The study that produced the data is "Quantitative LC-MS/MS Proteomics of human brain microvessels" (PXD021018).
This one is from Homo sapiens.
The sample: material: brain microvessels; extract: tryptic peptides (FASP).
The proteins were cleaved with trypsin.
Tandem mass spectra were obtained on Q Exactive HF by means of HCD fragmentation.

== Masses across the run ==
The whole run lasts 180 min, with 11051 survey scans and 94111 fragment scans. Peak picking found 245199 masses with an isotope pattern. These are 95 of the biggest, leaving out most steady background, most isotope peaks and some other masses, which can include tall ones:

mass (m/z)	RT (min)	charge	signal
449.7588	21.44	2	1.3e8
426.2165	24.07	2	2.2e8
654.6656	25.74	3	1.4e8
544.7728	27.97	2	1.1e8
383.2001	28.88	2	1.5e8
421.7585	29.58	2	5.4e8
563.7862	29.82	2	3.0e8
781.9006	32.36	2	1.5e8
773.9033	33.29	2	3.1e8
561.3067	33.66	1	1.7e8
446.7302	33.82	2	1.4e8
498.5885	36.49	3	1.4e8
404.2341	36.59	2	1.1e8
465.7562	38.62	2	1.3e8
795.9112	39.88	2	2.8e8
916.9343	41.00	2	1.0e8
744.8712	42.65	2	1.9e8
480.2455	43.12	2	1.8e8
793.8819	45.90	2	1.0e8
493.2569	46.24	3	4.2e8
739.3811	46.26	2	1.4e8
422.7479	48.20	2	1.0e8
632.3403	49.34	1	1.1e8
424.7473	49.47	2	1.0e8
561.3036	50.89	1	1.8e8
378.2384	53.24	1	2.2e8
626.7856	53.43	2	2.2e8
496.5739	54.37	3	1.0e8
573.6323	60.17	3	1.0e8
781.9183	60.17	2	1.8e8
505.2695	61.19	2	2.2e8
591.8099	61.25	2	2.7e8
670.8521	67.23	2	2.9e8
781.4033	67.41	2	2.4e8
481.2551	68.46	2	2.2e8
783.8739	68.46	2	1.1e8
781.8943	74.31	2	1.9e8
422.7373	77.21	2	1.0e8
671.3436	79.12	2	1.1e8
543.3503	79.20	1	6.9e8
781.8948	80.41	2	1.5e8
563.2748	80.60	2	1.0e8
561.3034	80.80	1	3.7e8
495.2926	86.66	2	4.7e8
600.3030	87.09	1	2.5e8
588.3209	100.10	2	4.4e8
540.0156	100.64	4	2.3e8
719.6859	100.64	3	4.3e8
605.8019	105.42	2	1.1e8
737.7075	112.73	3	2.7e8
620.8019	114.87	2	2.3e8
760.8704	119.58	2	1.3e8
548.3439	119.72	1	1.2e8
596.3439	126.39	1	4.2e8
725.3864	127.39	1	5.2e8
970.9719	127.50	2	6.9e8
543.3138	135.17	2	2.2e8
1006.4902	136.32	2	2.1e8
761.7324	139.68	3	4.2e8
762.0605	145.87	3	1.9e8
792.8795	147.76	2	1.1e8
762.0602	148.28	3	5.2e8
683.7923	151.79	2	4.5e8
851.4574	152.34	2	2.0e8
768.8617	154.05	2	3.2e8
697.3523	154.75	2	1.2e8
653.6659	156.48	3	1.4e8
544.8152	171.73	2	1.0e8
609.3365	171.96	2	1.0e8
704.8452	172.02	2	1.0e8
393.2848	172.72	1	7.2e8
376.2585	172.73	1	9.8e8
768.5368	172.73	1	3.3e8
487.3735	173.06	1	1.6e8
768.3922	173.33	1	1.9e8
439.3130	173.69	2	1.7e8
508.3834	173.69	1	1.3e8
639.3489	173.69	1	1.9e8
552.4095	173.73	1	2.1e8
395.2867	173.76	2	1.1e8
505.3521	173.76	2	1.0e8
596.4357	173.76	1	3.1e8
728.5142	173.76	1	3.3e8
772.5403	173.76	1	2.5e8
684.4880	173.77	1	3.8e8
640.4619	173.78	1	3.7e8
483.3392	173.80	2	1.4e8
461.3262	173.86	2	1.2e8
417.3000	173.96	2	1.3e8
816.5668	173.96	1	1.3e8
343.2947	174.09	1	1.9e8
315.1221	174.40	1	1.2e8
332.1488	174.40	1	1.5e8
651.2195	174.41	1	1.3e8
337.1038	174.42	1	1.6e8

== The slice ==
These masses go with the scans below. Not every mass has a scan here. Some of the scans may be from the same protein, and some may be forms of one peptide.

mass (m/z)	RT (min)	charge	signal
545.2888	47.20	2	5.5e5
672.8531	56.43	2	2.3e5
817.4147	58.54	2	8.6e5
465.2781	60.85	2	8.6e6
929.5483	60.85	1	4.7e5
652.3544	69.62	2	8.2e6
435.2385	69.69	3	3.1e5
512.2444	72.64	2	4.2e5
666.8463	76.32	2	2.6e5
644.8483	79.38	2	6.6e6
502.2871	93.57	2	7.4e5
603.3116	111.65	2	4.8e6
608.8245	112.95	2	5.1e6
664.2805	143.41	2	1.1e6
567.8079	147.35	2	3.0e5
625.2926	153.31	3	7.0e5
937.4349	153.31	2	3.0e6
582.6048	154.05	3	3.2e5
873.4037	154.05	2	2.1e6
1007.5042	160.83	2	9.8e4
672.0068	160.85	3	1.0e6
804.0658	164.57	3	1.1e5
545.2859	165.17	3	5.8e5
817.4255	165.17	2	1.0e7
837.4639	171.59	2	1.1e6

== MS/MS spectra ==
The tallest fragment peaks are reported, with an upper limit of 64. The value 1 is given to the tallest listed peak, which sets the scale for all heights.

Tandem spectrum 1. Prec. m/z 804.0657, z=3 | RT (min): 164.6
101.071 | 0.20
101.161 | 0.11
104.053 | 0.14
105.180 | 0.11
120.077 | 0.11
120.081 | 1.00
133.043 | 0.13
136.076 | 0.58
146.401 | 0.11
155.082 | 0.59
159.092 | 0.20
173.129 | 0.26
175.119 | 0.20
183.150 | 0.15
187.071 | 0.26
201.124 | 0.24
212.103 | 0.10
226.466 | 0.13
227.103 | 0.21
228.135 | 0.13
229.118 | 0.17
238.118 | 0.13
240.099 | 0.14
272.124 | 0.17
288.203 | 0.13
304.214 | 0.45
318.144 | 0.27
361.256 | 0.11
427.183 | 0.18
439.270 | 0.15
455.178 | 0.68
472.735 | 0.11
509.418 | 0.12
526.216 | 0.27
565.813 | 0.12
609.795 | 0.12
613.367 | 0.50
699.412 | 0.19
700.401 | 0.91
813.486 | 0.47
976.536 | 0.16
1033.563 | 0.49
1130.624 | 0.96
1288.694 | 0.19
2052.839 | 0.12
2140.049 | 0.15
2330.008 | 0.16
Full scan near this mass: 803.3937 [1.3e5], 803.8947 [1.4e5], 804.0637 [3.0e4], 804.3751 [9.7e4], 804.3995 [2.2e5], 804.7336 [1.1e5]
Best candidate: GEQQAWFGFAGTPGYLSPEVLR (highly likely)
Ion assignments:
Q immonium 101.07
F immonium 120.08
Y immonium 136.08
PG internal 155.08
W immonium 159.09
LS-CO internal 173.13
y1 175.12
b2 187.07
LS internal 201.12
PE internal 227.10
EV internal 229.12
y2 288.20
PGY internal 318.14
y10^2 565.81
y5 613.37
y6 700.40
y7 813.49
y8 976.54
y9 1033.56
y10 1130.62
y12 1288.69

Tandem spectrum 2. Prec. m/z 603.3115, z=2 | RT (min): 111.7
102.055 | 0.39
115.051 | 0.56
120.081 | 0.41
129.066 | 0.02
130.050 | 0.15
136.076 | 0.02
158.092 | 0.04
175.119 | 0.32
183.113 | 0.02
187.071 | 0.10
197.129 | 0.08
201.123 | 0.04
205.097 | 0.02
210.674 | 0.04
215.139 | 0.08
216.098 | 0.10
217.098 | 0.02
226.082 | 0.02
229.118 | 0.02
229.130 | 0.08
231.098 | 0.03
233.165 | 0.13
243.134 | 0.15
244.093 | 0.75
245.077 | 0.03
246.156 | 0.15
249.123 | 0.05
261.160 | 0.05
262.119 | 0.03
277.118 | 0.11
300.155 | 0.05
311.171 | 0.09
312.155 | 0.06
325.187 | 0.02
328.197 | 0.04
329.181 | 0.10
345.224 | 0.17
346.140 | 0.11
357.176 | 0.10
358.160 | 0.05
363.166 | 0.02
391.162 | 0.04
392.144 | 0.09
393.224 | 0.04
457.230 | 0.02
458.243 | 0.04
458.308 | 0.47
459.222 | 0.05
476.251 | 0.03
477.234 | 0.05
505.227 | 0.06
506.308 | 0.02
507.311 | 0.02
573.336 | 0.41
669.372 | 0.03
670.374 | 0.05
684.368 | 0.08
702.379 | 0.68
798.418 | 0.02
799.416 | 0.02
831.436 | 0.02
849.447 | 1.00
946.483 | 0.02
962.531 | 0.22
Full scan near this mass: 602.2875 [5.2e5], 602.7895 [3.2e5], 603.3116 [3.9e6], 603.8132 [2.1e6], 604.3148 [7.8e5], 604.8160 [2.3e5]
Best candidate: GGELFEDIVAR (almost certain)
Ion assignments:
E immonium 102.06
b2 115.05
F immonium 120.08
y1-NH3 158.09
y1 175.12
GE internal 187.07
DI-CO internal 201.12
EL-CO internal 215.14
a3 216.10
b3-H2O 226.08
DI internal 229.12
y2-NH3 229.13
LF-CO internal 233.17
EL internal 243.13
b3 244.09
ED internal 245.08
y2 246.16
FE-CO internal 249.12
LF internal 261.16
FE internal 277.12
GEL internal 300.16
y3-NH3 328.20
a4 329.18
y3 345.22
b4 357.18
EDI internal 358.16
FED internal 392.14
EDIV internal 457.23
y4 458.31
LFED internal 505.23
y5 573.34
y6-H2O 684.37
y6 702.38
y7-H2O 831.44
y7 849.45
y8 962.53

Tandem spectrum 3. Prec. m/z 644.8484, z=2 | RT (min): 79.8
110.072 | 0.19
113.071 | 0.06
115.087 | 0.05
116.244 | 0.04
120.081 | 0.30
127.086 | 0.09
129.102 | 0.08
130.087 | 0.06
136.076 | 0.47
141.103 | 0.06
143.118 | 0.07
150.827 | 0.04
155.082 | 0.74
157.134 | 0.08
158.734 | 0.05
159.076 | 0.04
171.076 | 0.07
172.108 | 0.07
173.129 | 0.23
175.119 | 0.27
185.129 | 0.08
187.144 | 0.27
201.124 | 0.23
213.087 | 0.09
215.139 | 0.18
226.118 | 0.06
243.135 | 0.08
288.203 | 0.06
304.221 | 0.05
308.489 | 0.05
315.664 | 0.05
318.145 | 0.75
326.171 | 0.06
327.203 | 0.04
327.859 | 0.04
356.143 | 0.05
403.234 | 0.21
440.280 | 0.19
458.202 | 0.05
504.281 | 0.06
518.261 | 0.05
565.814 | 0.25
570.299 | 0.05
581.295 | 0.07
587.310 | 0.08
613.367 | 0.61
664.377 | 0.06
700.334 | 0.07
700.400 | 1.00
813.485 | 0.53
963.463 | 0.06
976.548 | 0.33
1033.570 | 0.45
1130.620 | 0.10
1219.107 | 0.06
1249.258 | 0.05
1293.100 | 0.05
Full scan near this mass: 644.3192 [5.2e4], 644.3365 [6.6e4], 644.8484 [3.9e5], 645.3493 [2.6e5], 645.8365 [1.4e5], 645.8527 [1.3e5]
Compared with scan 1, this peptide measures about 1121.49 Da lighter. Shared peaks include that scan's y2, y5, y6, y7, y8, y9, y10 and y10^2.
Best candidate: GTPGYLSPEVLR (almost certain)
Ion assignments:
PG-CO internal 127.09
Y immonium 136.08
PG internal 155.08
b2 159.08
LS-CO internal 173.13
y1 175.12
LS internal 201.12
y2 288.20
PGY internal 318.15
PEV internal 326.17
b5-H2O 458.20
PGYLS internal 518.26
y10^2 565.81
y5 613.37
y6 700.40
y7 813.49
y8 976.55
y9 1033.57
y10 1130.62

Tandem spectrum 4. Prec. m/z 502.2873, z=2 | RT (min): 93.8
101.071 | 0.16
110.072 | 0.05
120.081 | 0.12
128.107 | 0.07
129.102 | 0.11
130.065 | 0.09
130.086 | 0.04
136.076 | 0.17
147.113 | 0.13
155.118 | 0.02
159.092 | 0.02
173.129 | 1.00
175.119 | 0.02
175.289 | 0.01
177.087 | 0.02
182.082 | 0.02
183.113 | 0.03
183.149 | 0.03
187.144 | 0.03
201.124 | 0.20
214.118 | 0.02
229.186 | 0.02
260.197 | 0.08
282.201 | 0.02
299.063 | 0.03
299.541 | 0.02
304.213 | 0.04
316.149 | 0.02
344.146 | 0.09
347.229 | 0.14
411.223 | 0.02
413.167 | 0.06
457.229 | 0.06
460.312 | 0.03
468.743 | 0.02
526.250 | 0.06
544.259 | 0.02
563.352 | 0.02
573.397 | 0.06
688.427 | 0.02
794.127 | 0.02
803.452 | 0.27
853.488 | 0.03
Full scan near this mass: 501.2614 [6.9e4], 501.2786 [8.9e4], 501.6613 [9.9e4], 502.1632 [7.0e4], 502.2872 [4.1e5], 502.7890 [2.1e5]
Best candidate: TVDDLLSLK (almost certain)
Ion assignments:
y1-H2O 129.10
y1-NH3 130.09
y1 147.11
a2 173.13
b2-H2O 183.11
b2 201.12
y2 260.20
b3 316.15
DDL internal 344.15
y3 347.23
b4-H2O 413.17
DDLL internal 457.23
y4 460.31
b5-H2O 526.25
b5 544.26
y5 573.40
y6 688.43
y7 803.45

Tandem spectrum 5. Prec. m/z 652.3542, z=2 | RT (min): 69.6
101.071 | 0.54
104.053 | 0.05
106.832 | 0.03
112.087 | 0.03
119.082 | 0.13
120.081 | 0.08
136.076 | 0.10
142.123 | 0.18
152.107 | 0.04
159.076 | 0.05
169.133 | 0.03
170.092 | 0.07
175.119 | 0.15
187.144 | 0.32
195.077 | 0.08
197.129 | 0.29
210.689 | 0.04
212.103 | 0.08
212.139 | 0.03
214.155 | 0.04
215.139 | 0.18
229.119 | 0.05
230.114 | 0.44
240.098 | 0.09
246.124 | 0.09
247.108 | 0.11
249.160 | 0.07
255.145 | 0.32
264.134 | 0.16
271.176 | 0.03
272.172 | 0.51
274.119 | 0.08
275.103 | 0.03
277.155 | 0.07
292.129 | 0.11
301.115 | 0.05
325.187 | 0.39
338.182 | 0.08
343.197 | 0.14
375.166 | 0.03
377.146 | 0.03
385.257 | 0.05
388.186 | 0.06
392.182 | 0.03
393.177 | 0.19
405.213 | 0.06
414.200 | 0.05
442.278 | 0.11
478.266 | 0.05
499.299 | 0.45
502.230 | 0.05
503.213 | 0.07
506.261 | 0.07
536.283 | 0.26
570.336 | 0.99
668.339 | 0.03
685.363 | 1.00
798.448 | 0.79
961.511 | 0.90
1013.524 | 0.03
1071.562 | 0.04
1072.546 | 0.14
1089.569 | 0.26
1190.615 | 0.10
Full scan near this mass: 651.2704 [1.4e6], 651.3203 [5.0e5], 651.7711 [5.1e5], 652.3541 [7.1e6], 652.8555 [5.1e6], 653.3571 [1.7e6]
Best candidate: ITQYLDAGGIPR (almost certain)
Ion assignments:
Q immonium 101.07
R-NH3 immonium 112.09
Y immonium 136.08
y1 175.12
a2 187.14
b2-H2O 197.13
TQ-H2O internal 212.10
b2 215.14
LD internal 229.12
TQ internal 230.11
YL-CO internal 249.16
y2-NH3 255.15
QY-CO internal 264.13
y2 272.17
YL internal 277.16
QY internal 292.13
DAGG internal 301.12
b3-H2O 325.19
b3 343.20
TQY-H2O internal 375.17
y3 385.26
YLD internal 392.18
TQY internal 393.18
QYL internal 405.21
y4 442.28
a4 478.27
y5 499.30
b4 506.26
y10-H2O^2 536.28
y6 570.34
y7-NH3 668.34
y7 685.36
y8 798.45
y9 961.51
y10-H2O 1071.56
y10-NH3 1072.55
y10 1089.57
y11 1190.62

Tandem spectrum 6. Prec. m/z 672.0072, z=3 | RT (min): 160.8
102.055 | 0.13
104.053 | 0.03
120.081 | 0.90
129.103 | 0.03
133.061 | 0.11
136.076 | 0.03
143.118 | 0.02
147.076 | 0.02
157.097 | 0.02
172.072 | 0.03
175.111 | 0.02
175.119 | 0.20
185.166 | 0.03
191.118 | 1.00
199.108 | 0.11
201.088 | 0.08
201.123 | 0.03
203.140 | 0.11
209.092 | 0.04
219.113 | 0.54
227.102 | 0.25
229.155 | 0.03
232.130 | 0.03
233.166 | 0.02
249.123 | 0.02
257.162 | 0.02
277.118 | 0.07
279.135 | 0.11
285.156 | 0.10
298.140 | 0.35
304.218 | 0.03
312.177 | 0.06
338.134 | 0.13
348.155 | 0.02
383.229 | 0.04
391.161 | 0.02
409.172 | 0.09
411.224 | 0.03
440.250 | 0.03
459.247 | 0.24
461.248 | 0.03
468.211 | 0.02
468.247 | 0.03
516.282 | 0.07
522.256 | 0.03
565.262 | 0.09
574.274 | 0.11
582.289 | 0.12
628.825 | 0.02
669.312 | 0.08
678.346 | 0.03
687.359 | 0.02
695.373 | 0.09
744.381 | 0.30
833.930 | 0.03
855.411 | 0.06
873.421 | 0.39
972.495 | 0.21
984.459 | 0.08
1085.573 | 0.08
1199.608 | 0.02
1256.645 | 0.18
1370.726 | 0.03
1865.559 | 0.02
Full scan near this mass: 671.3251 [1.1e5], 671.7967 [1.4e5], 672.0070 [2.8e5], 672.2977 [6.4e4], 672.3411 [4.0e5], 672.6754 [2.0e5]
Best candidate: AFEPEALGNLVEGLDFHR (almost certain)
Ion assignments:
E immonium 102.06
F immonium 120.08
GN internal 172.07
y1 175.12
a2 191.12
EP-CO internal 199.11
EA internal 201.09
EP-H2O internal 209.09
b2 219.11
EP internal 227.10
FE-CO internal 249.12
FE internal 277.12
LGN internal 285.16
PEA internal 298.14
y2 312.18
b3 348.16
PEAL internal 411.22
y3 459.25
PEALG internal 468.25
y4 574.27
PEALGN internal 582.29
y11^2 628.83
y5 687.36
y6 744.38
y15^2 833.93
y7-H2O 855.41
y7 873.42
y8 972.50
y9 1085.57
y10 1199.61
y11 1256.65

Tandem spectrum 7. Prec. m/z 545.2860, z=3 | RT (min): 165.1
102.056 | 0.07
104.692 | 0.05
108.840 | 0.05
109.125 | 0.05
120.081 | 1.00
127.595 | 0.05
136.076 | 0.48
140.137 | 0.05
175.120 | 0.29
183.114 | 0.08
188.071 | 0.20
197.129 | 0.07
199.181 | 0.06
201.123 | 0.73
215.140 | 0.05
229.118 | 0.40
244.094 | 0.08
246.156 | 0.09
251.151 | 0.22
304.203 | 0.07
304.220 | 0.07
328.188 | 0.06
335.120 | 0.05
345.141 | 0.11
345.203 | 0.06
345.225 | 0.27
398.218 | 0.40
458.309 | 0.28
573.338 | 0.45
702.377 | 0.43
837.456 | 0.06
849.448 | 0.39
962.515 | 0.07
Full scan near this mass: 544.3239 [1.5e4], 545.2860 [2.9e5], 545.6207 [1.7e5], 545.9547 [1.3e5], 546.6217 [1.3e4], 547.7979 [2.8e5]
Against scan 2, the neutral mass is about 428.23 Da heavier. Recurring here: scan 2's y1, y2, y3, y4, y5, y6 and y7.
Best candidate: DLVTGGELFEDIVAR (almost certain)
Ion assignments:
E immonium 102.06
F immonium 120.08
y1 175.12
a2 201.12
b2 229.12
GGE internal 244.09
y2 246.16
b3 328.19
TGGE internal 345.14
y3 345.23
y4 458.31
y5 573.34
y6 702.38
y7 849.45

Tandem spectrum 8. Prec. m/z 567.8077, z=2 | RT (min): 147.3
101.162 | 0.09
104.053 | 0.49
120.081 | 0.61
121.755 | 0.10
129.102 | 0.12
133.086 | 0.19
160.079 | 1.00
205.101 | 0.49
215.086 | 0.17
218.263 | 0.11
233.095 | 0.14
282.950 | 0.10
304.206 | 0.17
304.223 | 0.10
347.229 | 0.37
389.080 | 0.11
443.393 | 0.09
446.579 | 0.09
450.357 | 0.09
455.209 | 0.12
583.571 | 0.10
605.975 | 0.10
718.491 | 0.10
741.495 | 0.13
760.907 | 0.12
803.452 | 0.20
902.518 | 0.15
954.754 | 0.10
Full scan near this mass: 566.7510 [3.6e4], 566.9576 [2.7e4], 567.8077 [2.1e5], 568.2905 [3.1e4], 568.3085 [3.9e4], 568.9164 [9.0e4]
Best candidate: MTVDDLLSLK (highly likely)
Ion assignments:
M immonium 104.05
y1-H2O 129.10
a2 205.10
b2-H2O 215.09
b2 233.10
y3 347.23
y7 803.45
y8 902.52

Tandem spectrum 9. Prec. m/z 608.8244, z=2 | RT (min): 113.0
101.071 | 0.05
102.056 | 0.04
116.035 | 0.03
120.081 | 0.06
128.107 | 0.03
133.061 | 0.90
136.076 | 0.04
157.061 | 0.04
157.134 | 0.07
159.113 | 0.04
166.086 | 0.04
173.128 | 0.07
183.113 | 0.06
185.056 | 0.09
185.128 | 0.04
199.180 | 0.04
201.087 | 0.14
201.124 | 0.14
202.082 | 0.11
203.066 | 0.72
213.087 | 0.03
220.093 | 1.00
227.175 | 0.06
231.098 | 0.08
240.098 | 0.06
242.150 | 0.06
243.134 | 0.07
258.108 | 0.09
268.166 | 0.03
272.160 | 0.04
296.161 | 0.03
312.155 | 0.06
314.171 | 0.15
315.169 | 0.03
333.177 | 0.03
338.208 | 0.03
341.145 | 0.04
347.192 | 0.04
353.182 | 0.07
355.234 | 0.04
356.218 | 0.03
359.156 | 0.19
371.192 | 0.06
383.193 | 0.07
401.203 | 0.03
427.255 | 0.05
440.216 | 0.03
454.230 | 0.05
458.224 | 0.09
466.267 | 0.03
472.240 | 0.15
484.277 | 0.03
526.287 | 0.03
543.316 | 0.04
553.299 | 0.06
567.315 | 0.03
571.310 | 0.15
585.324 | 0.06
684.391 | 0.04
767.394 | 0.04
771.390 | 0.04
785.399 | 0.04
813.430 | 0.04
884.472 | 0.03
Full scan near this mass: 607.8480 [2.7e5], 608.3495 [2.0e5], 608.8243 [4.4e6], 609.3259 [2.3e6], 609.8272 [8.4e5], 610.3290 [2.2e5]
Best candidate: VTEQLIEAISN (almost certain)
Ion assignments:
Q immonium 101.07
E immonium 102.06
y1-NH3 116.04
y1 133.06
AI-CO internal 157.13
a2 173.13
b2-H2O 183.11
AI internal 185.13
LI-CO internal 199.18
EA internal 201.09
b2 201.12
y2-H2O 202.08
y2-NH3 203.07
TE-H2O internal 213.09
y2 220.09
LI internal 227.18
TE internal 231.10
EQ-H2O internal 240.10
QL internal 242.15
IE internal 243.13
EQ internal 258.11
AIS internal 272.16
IEA-H2O internal 296.16
b3-H2O 312.16
IEA internal 314.17
y3-H2O 315.17
y3 333.18
LIE-H2O internal 338.21
TEQ-H2O internal 341.15
EQL-H2O internal 353.18
QLI internal 355.23
LIE internal 356.22
TEQ internal 359.16
EQL internal 371.19
EAIS internal 401.20
LIEA internal 427.26
b4-H2O 440.22
b4 458.22
TEQL internal 472.24
EQLI internal 484.28
a5 543.32
b5-H2O 553.30
b5 571.31
b6 684.39
b7 813.43
b8 884.47

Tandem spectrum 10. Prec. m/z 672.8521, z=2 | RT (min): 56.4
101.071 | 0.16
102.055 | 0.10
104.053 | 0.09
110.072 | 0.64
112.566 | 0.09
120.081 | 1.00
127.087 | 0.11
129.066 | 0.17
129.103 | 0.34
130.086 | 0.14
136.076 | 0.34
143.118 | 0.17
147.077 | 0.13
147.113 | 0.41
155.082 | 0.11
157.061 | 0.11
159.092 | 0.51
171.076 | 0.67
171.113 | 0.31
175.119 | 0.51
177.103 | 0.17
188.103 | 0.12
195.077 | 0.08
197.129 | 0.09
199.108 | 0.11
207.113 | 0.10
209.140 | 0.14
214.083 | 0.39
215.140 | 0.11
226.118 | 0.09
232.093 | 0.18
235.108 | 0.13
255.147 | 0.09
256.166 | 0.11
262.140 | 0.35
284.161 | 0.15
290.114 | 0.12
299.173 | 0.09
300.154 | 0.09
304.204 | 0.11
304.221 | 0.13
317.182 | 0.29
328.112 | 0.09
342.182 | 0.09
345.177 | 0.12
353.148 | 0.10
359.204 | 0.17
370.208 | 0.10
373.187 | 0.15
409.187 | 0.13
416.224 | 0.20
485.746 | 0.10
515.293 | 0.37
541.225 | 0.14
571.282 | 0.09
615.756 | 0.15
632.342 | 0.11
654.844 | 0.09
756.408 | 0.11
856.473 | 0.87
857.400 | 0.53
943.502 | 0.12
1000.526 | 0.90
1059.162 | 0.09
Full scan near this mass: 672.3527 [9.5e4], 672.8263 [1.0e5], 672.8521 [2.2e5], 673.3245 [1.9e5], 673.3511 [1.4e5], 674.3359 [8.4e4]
Best candidate: SSGLGSPMIVGSPR (almost certain)
Ion assignments:
M immonium 104.05
a2 147.08
b2-H2O 157.06
y1 175.12
b3-H2O 214.08
b3 232.09
y2-NH3 255.15
a4 317.18
PMI internal 342.18
b4 345.18
y3 359.20
y4 416.22
y5 515.29
y8 856.47
y9 943.50
y10 1000.53

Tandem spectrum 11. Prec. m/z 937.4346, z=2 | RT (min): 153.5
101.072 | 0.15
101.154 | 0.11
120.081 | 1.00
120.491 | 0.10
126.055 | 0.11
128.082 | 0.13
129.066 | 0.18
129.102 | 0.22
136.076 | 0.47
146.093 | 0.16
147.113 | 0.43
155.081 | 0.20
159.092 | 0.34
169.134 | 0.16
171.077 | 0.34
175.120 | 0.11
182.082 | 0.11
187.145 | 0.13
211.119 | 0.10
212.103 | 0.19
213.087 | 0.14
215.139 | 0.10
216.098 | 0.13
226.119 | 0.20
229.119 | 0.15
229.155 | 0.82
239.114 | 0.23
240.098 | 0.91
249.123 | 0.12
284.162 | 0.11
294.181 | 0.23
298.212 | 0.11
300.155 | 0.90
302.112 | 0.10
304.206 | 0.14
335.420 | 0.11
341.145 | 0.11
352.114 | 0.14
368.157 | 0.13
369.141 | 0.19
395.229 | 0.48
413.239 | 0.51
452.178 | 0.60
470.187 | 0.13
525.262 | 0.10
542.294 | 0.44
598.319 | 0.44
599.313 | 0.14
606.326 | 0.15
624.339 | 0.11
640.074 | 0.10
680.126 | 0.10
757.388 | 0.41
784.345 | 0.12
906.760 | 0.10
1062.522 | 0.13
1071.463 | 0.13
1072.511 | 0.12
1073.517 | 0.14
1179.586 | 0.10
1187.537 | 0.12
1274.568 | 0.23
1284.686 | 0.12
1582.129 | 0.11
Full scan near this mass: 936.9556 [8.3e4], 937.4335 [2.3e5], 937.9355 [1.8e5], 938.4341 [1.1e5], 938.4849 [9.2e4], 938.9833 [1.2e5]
Best candidate: QQETLSDWESQFTFK (almost certain)
Ion assignments:
a1 101.07
F immonium 120.08
y1-H2O 129.10
y1 147.11
W immonium 159.09
b2-H2O 239.11
b2-NH3 240.10
y2 294.18
b3-H2O 368.16
b3-NH3 369.14
y3 395.23
b4-NH3 470.19
y4 542.29
y6 757.39
b7-H2O 784.35
y8 1072.51
y8 iso1 1073.52
y9 1187.54
y10 1274.57

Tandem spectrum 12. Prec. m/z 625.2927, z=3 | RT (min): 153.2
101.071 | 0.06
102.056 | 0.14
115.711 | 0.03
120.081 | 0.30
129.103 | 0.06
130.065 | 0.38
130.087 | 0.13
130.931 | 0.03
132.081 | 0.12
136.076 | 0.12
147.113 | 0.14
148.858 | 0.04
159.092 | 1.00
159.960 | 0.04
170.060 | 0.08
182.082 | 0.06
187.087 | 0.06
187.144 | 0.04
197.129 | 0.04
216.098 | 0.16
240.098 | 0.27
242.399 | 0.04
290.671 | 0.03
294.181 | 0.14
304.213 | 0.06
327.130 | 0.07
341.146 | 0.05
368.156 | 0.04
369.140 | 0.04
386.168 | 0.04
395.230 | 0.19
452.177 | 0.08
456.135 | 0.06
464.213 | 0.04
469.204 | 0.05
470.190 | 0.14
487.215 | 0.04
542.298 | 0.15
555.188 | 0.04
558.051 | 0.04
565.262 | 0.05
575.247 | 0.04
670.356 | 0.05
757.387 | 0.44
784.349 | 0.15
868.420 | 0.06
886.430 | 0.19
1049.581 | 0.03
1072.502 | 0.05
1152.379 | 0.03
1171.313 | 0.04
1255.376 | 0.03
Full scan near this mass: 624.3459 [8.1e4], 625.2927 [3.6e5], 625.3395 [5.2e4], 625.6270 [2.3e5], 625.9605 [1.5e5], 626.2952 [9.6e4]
Same neutral mass as scan 11, at another charge and at about the same time. Recurring here: scan 11's y1, y2, y3, y4, y6 and y8.
Best candidate: QQETLSDWESQFTFK (almost certain)
Ion assignments:
a1 101.07
E immonium 102.06
F immonium 120.08
y1-H2O 129.10
y1-NH3 130.09
y1 147.11
W immonium 159.09
SQ internal 216.10
b2-NH3 240.10
y2 294.18
b3-H2O 368.16
b3-NH3 369.14
b3 386.17
y3 395.23
SQFT internal 464.21
b4-H2O 469.20
b4-NH3 470.19
b4 487.22
y4 542.30
y5 670.36
y6 757.39
b7-H2O 784.35
y7-H2O 868.42
y7 886.43
y8 1072.50

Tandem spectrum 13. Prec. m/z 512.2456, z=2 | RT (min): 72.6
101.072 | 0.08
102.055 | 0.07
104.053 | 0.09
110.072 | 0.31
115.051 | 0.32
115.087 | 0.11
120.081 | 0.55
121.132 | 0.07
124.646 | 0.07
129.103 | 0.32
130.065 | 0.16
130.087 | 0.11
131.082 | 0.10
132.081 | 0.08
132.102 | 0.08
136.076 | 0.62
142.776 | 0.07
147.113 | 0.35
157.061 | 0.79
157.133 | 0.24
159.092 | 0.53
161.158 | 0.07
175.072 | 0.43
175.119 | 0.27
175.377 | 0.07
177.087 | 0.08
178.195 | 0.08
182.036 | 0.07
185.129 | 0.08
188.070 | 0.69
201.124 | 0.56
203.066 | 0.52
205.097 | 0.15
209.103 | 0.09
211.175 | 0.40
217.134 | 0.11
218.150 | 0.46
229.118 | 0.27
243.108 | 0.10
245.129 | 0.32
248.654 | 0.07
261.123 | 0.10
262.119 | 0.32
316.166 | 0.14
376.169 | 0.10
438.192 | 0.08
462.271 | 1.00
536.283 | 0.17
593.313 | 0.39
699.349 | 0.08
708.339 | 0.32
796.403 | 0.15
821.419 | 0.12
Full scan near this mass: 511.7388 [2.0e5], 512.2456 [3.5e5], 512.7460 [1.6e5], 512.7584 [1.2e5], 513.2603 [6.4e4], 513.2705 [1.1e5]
Best candidate: SDLDMPFAK (almost certain)
Ion assignments:
M immonium 104.05
F immonium 120.08
y1-H2O 129.10
y1-NH3 130.09
y1 147.11
a2 175.07
y2-NH3 201.12
b2 203.07
y2 218.15
PFA internal 316.17
MPF internal 376.17
y4 462.27
y5 593.31
y6 708.34
y7 821.42

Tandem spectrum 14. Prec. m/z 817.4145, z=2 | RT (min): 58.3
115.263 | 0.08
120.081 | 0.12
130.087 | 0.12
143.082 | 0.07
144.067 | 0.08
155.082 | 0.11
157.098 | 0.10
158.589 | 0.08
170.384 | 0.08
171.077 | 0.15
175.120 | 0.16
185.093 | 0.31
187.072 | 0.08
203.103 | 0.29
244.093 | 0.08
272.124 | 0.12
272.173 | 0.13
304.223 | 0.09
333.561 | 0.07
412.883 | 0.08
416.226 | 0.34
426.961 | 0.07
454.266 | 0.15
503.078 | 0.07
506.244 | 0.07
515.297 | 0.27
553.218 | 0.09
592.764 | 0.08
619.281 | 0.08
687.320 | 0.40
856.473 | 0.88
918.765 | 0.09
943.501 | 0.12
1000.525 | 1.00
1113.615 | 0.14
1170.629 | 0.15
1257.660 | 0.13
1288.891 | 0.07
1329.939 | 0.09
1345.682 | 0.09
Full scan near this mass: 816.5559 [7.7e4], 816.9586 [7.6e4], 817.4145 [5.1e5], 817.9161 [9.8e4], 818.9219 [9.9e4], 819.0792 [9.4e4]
Relative to scan 10, this peptide measures about 289.12 Da heavier. Recurring here: scan 10's y1, y4, y5, y8, y9 and y10.
Best candidate: TTSSSGLGSPMIVGSPR (almost certain)
Ion assignments:
VG internal 157.10
y1 175.12
b2-H2O 185.09
b2 203.10
b3-H2O 272.12
y2 272.17
y4 416.23
y5 515.30
y8 856.47
y9 943.50
y10 1000.53
y11 1113.62
y12 1170.63
y13 1257.66

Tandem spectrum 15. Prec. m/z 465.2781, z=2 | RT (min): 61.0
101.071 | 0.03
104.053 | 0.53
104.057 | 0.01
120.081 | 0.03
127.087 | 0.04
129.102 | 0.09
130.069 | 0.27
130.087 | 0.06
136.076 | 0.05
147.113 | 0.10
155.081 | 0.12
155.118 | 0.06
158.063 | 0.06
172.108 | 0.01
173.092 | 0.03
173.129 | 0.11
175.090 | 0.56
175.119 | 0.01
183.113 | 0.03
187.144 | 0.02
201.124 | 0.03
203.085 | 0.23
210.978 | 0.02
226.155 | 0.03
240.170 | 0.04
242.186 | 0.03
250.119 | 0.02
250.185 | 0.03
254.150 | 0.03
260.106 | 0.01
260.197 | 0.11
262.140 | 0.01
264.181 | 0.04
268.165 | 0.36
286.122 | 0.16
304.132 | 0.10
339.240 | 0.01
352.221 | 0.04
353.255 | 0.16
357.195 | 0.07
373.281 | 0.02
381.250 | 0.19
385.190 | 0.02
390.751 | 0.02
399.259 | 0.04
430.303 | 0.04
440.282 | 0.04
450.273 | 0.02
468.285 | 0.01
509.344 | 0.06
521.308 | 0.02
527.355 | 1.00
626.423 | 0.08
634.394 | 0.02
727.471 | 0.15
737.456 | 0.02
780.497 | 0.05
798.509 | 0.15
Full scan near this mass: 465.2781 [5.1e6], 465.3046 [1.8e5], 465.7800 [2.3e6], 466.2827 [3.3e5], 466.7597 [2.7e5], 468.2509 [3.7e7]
Best candidate: MATVPGLLK (almost certain)
Ion assignments:
M immonium 104.05
PG-CO internal 127.09
y1-H2O 129.10
y1-NH3 130.09
y1 147.11
PG internal 155.08
AT internal 173.09
TV-CO internal 173.13
a2 175.09
TV-H2O internal 183.11
TV internal 201.12
b2 203.09
y2-H2O 242.19
VPG internal 254.15
y2 260.20
y5^2 264.18
PGL internal 268.17
b3-H2O 286.12
b3 304.13
y3 373.28
PGLL internal 381.25
b4-H2O 385.19
y8-H2O^2 390.75
y4 430.30
y5 527.36
y6 626.42
y7 727.47
y8-H2O 780.50
y8 798.51

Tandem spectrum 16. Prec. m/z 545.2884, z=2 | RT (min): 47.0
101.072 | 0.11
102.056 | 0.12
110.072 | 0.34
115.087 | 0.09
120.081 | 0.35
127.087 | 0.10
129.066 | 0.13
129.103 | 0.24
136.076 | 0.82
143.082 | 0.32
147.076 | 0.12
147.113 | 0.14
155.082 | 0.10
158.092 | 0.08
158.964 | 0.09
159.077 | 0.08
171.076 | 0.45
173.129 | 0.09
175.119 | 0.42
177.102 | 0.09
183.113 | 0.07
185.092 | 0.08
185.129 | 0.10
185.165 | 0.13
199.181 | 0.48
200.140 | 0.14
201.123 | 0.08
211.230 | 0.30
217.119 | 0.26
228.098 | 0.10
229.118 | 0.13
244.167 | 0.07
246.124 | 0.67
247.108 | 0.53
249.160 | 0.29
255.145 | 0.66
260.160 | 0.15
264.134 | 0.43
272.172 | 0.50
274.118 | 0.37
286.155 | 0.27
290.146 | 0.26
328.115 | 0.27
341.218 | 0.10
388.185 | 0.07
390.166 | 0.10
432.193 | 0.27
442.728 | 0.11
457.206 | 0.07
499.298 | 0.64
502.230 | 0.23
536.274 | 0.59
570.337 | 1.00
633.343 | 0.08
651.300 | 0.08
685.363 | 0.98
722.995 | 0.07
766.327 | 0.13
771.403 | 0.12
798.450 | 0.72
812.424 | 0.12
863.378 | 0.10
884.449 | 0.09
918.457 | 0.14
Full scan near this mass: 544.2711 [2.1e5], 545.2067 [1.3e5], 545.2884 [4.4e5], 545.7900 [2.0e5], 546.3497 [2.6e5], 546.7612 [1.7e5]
Compared with scan 5, this peptide measures about 214.13 Da lighter. Recurring here: scan 5's y1, y2, y5, y6, y7 and y8.
Best candidate: QYLDAGGIPR (almost certain)
Ion assignments:
a1 101.07
AG internal 129.07
Y immonium 136.08
y1-NH3 158.09
y1 175.12
LD-CO internal 201.12
LD internal 229.12
y2-NH3 255.15
a2 264.13
y2 272.17
b2-H2O 274.12
b3-NH3 388.19
y5 499.30
b4-H2O 502.23
y6 570.34
y7 685.36
y8 798.45

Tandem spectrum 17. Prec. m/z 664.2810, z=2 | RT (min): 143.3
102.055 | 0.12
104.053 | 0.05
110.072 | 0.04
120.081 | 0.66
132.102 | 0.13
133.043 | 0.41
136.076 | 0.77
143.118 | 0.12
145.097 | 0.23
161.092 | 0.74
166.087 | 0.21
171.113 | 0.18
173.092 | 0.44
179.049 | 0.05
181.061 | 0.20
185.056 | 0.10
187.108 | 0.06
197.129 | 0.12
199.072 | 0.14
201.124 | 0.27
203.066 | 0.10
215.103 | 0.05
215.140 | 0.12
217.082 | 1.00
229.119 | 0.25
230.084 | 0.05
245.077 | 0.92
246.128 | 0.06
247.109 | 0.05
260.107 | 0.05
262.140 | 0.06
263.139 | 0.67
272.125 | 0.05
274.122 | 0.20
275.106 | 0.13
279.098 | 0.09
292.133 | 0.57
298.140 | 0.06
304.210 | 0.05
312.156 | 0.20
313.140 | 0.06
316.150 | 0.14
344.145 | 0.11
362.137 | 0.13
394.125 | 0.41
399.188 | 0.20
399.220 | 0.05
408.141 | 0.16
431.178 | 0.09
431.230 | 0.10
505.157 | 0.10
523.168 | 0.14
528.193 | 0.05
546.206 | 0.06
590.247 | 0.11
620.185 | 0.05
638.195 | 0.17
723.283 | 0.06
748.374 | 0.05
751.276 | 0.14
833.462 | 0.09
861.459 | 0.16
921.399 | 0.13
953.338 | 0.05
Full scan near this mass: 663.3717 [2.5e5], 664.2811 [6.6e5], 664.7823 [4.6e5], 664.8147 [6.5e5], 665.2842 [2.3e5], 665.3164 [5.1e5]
Best candidate: DEYDDLSDLTAA (almost certain)
Ion assignments:
E immonium 102.06
Y immonium 136.08
y2 161.09
a2 217.08
b2 245.08
y3 262.14
DLS-H2O internal 298.14
DLS internal 316.15
DDL internal 344.15
YDD internal 394.13
b3 408.14
DDLS internal 431.18
b4-H2O 505.16
b4 523.17
b5-H2O 620.19
b5 638.20
a6 723.28
b6 751.28
b8 953.34

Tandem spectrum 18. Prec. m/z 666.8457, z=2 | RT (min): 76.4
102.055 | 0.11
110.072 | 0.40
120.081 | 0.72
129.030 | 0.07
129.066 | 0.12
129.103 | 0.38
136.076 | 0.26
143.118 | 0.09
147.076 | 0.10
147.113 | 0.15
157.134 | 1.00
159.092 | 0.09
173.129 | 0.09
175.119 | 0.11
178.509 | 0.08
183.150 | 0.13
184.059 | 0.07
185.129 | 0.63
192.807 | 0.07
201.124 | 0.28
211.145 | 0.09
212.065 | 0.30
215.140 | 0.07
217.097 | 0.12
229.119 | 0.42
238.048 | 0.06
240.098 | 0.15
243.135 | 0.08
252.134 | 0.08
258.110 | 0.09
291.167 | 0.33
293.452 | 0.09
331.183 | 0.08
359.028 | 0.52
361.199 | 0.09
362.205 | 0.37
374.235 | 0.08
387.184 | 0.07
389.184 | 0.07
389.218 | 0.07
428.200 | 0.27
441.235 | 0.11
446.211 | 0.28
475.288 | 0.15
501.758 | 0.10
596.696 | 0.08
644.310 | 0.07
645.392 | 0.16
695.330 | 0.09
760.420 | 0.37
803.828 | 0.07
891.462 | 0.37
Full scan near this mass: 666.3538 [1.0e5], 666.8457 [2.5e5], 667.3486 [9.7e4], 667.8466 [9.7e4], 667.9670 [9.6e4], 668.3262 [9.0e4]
Best candidate: ALEQMDGIIAGSK (almost certain)
Ion assignments:
E immonium 102.06
y1-H2O 129.10
y1 147.11
a2 157.13
b2 185.13
y3 291.17
y4 362.21
y5 475.29
y7 645.39
y8 760.42
y9 891.46

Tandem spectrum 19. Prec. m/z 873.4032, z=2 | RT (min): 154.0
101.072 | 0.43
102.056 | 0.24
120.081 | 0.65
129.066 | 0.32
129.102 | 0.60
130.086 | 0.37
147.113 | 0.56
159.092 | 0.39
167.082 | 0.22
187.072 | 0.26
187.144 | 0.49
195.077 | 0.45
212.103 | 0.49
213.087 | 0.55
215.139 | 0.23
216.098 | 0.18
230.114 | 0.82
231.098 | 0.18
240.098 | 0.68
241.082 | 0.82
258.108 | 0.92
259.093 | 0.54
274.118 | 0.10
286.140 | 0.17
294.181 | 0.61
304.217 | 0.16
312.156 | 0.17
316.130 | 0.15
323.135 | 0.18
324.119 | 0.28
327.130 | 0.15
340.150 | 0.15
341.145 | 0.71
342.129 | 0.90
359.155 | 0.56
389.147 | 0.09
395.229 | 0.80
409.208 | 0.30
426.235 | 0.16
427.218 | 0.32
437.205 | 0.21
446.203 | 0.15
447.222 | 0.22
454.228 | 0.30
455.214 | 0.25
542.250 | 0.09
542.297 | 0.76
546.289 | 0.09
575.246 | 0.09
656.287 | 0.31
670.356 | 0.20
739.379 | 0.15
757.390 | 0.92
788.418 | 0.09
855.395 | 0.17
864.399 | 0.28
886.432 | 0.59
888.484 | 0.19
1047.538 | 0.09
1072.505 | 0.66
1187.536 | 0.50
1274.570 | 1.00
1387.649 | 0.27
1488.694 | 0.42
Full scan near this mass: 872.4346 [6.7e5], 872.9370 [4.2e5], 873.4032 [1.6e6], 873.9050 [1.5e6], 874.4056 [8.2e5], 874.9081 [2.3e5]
Compared with scan 11, the neutral mass is about 128.06 Da lighter. Recurring here: scan 11's y1, y2, y3, y4, y6, y8, y9 and y10.
Best candidate: QETLSDWESQFTFK (almost certain)
Ion assignments:
a1 101.07
E immonium 102.06
F immonium 120.08
y1-H2O 129.10
y1-NH3 130.09
y1 147.11
W immonium 159.09
TL-CO internal 187.14
ET-H2O internal 213.09
TL internal 215.14
SQ internal 216.10
a2 230.11
ET internal 231.10
b2-H2O 240.10
b2-NH3 241.08
b2 258.11
y2 294.18
WE internal 316.13
b3-H2O 341.15
b3-NH3 342.13
b3 359.16
SDW internal 389.15
y3 395.23
b4-H2O 454.23
b4-NH3 455.21
b5-NH3 542.25
y4 542.30
b6-H2O 656.29
y5 670.36
y6-H2O 739.38
y6 757.39
precursor-H2O^2 864.40
y7 886.43
y8 1072.51
y9 1187.54
y10 1274.57
y11 1387.65
y12 1488.69

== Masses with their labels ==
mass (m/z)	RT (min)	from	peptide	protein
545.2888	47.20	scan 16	QYLDAGGIPR	CAMK2A
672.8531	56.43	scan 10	SSGLGSPMIVGSPR	MYADM
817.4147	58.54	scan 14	TTSSSGLGSPMIVGSPR	MYADM
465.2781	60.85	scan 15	MATVPGLLK	MYADM
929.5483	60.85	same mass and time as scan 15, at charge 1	MATVPGLLK	MYADM
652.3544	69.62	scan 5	ITQYLDAGGIPR	CAMK2A
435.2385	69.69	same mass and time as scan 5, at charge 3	ITQYLDAGGIPR	CAMK2A
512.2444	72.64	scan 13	SDLDMPFAK	PPFIBP1
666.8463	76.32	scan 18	ALEQMDGIIAGSK	PPFIBP1
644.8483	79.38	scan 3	GTPGYLSPEVLR	CAMK2A (or a close relative)
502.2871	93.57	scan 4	TVDDLLSLK	PPFIBP1
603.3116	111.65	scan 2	GGELFEDIVAR	CAMK2A (or a close relative)
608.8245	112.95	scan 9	VTEQLIEAISN	CAMK2A
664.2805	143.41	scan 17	DEYDDLSDLTAA	PGRMC1
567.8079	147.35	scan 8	MTVDDLLSLK	PPFIBP1
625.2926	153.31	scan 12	QQETLSDWESQFTFK	PGRMC1
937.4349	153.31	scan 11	QQETLSDWESQFTFK	PGRMC1
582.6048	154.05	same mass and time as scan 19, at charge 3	QETLSDWESQFTFK	PGRMC1
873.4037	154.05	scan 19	QETLSDWESQFTFK	PGRMC1
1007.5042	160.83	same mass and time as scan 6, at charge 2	AFEPEALGNLVEGLDFHR	CAMK2A
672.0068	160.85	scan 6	AFEPEALGNLVEGLDFHR	CAMK2A
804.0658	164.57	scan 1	GEQQAWFGFAGTPGYLSPEVLR	CAMK2A (or a close relative)
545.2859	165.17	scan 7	DLVTGGELFEDIVAR	CAMK2A (or a close relative)
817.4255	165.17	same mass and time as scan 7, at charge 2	DLVTGGELFEDIVAR	CAMK2A (or a close relative)
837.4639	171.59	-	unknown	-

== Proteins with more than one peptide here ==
- Scans 1, 2, 3, 5, 6, 7, 9 and 16: 8 peptides of Calcium/calmodulin-dependent protein kinase type II subunit alpha (CAMK2A, Q9UQM7). These scans cover residues 90-104, 165-186, 353-363, 379-396 and 434-445 of its 478 residues. 4 of the peptides could also come from a close relative.
- Scans 4, 8, 13 and 18: 4 peptides of Liprin-beta-1 (PPFIBP1, Q86W92). These scans cover residues 12-24, 638-646 and 753-762 of its 1011 residues.
- Scans 10, 14 and 15: 3 peptides of Myeloid-associated differentiation marker (MYADM, Q96S97). These scans cover residues 14-30 and 169-177 of its 322 residues.
- Scans 11, 12, 17 and 19: 3 peptides of Membrane-associated progesterone receptor component 1 (PGRMC1, O00264). These scans cover residues 137-163 of its 195 residues.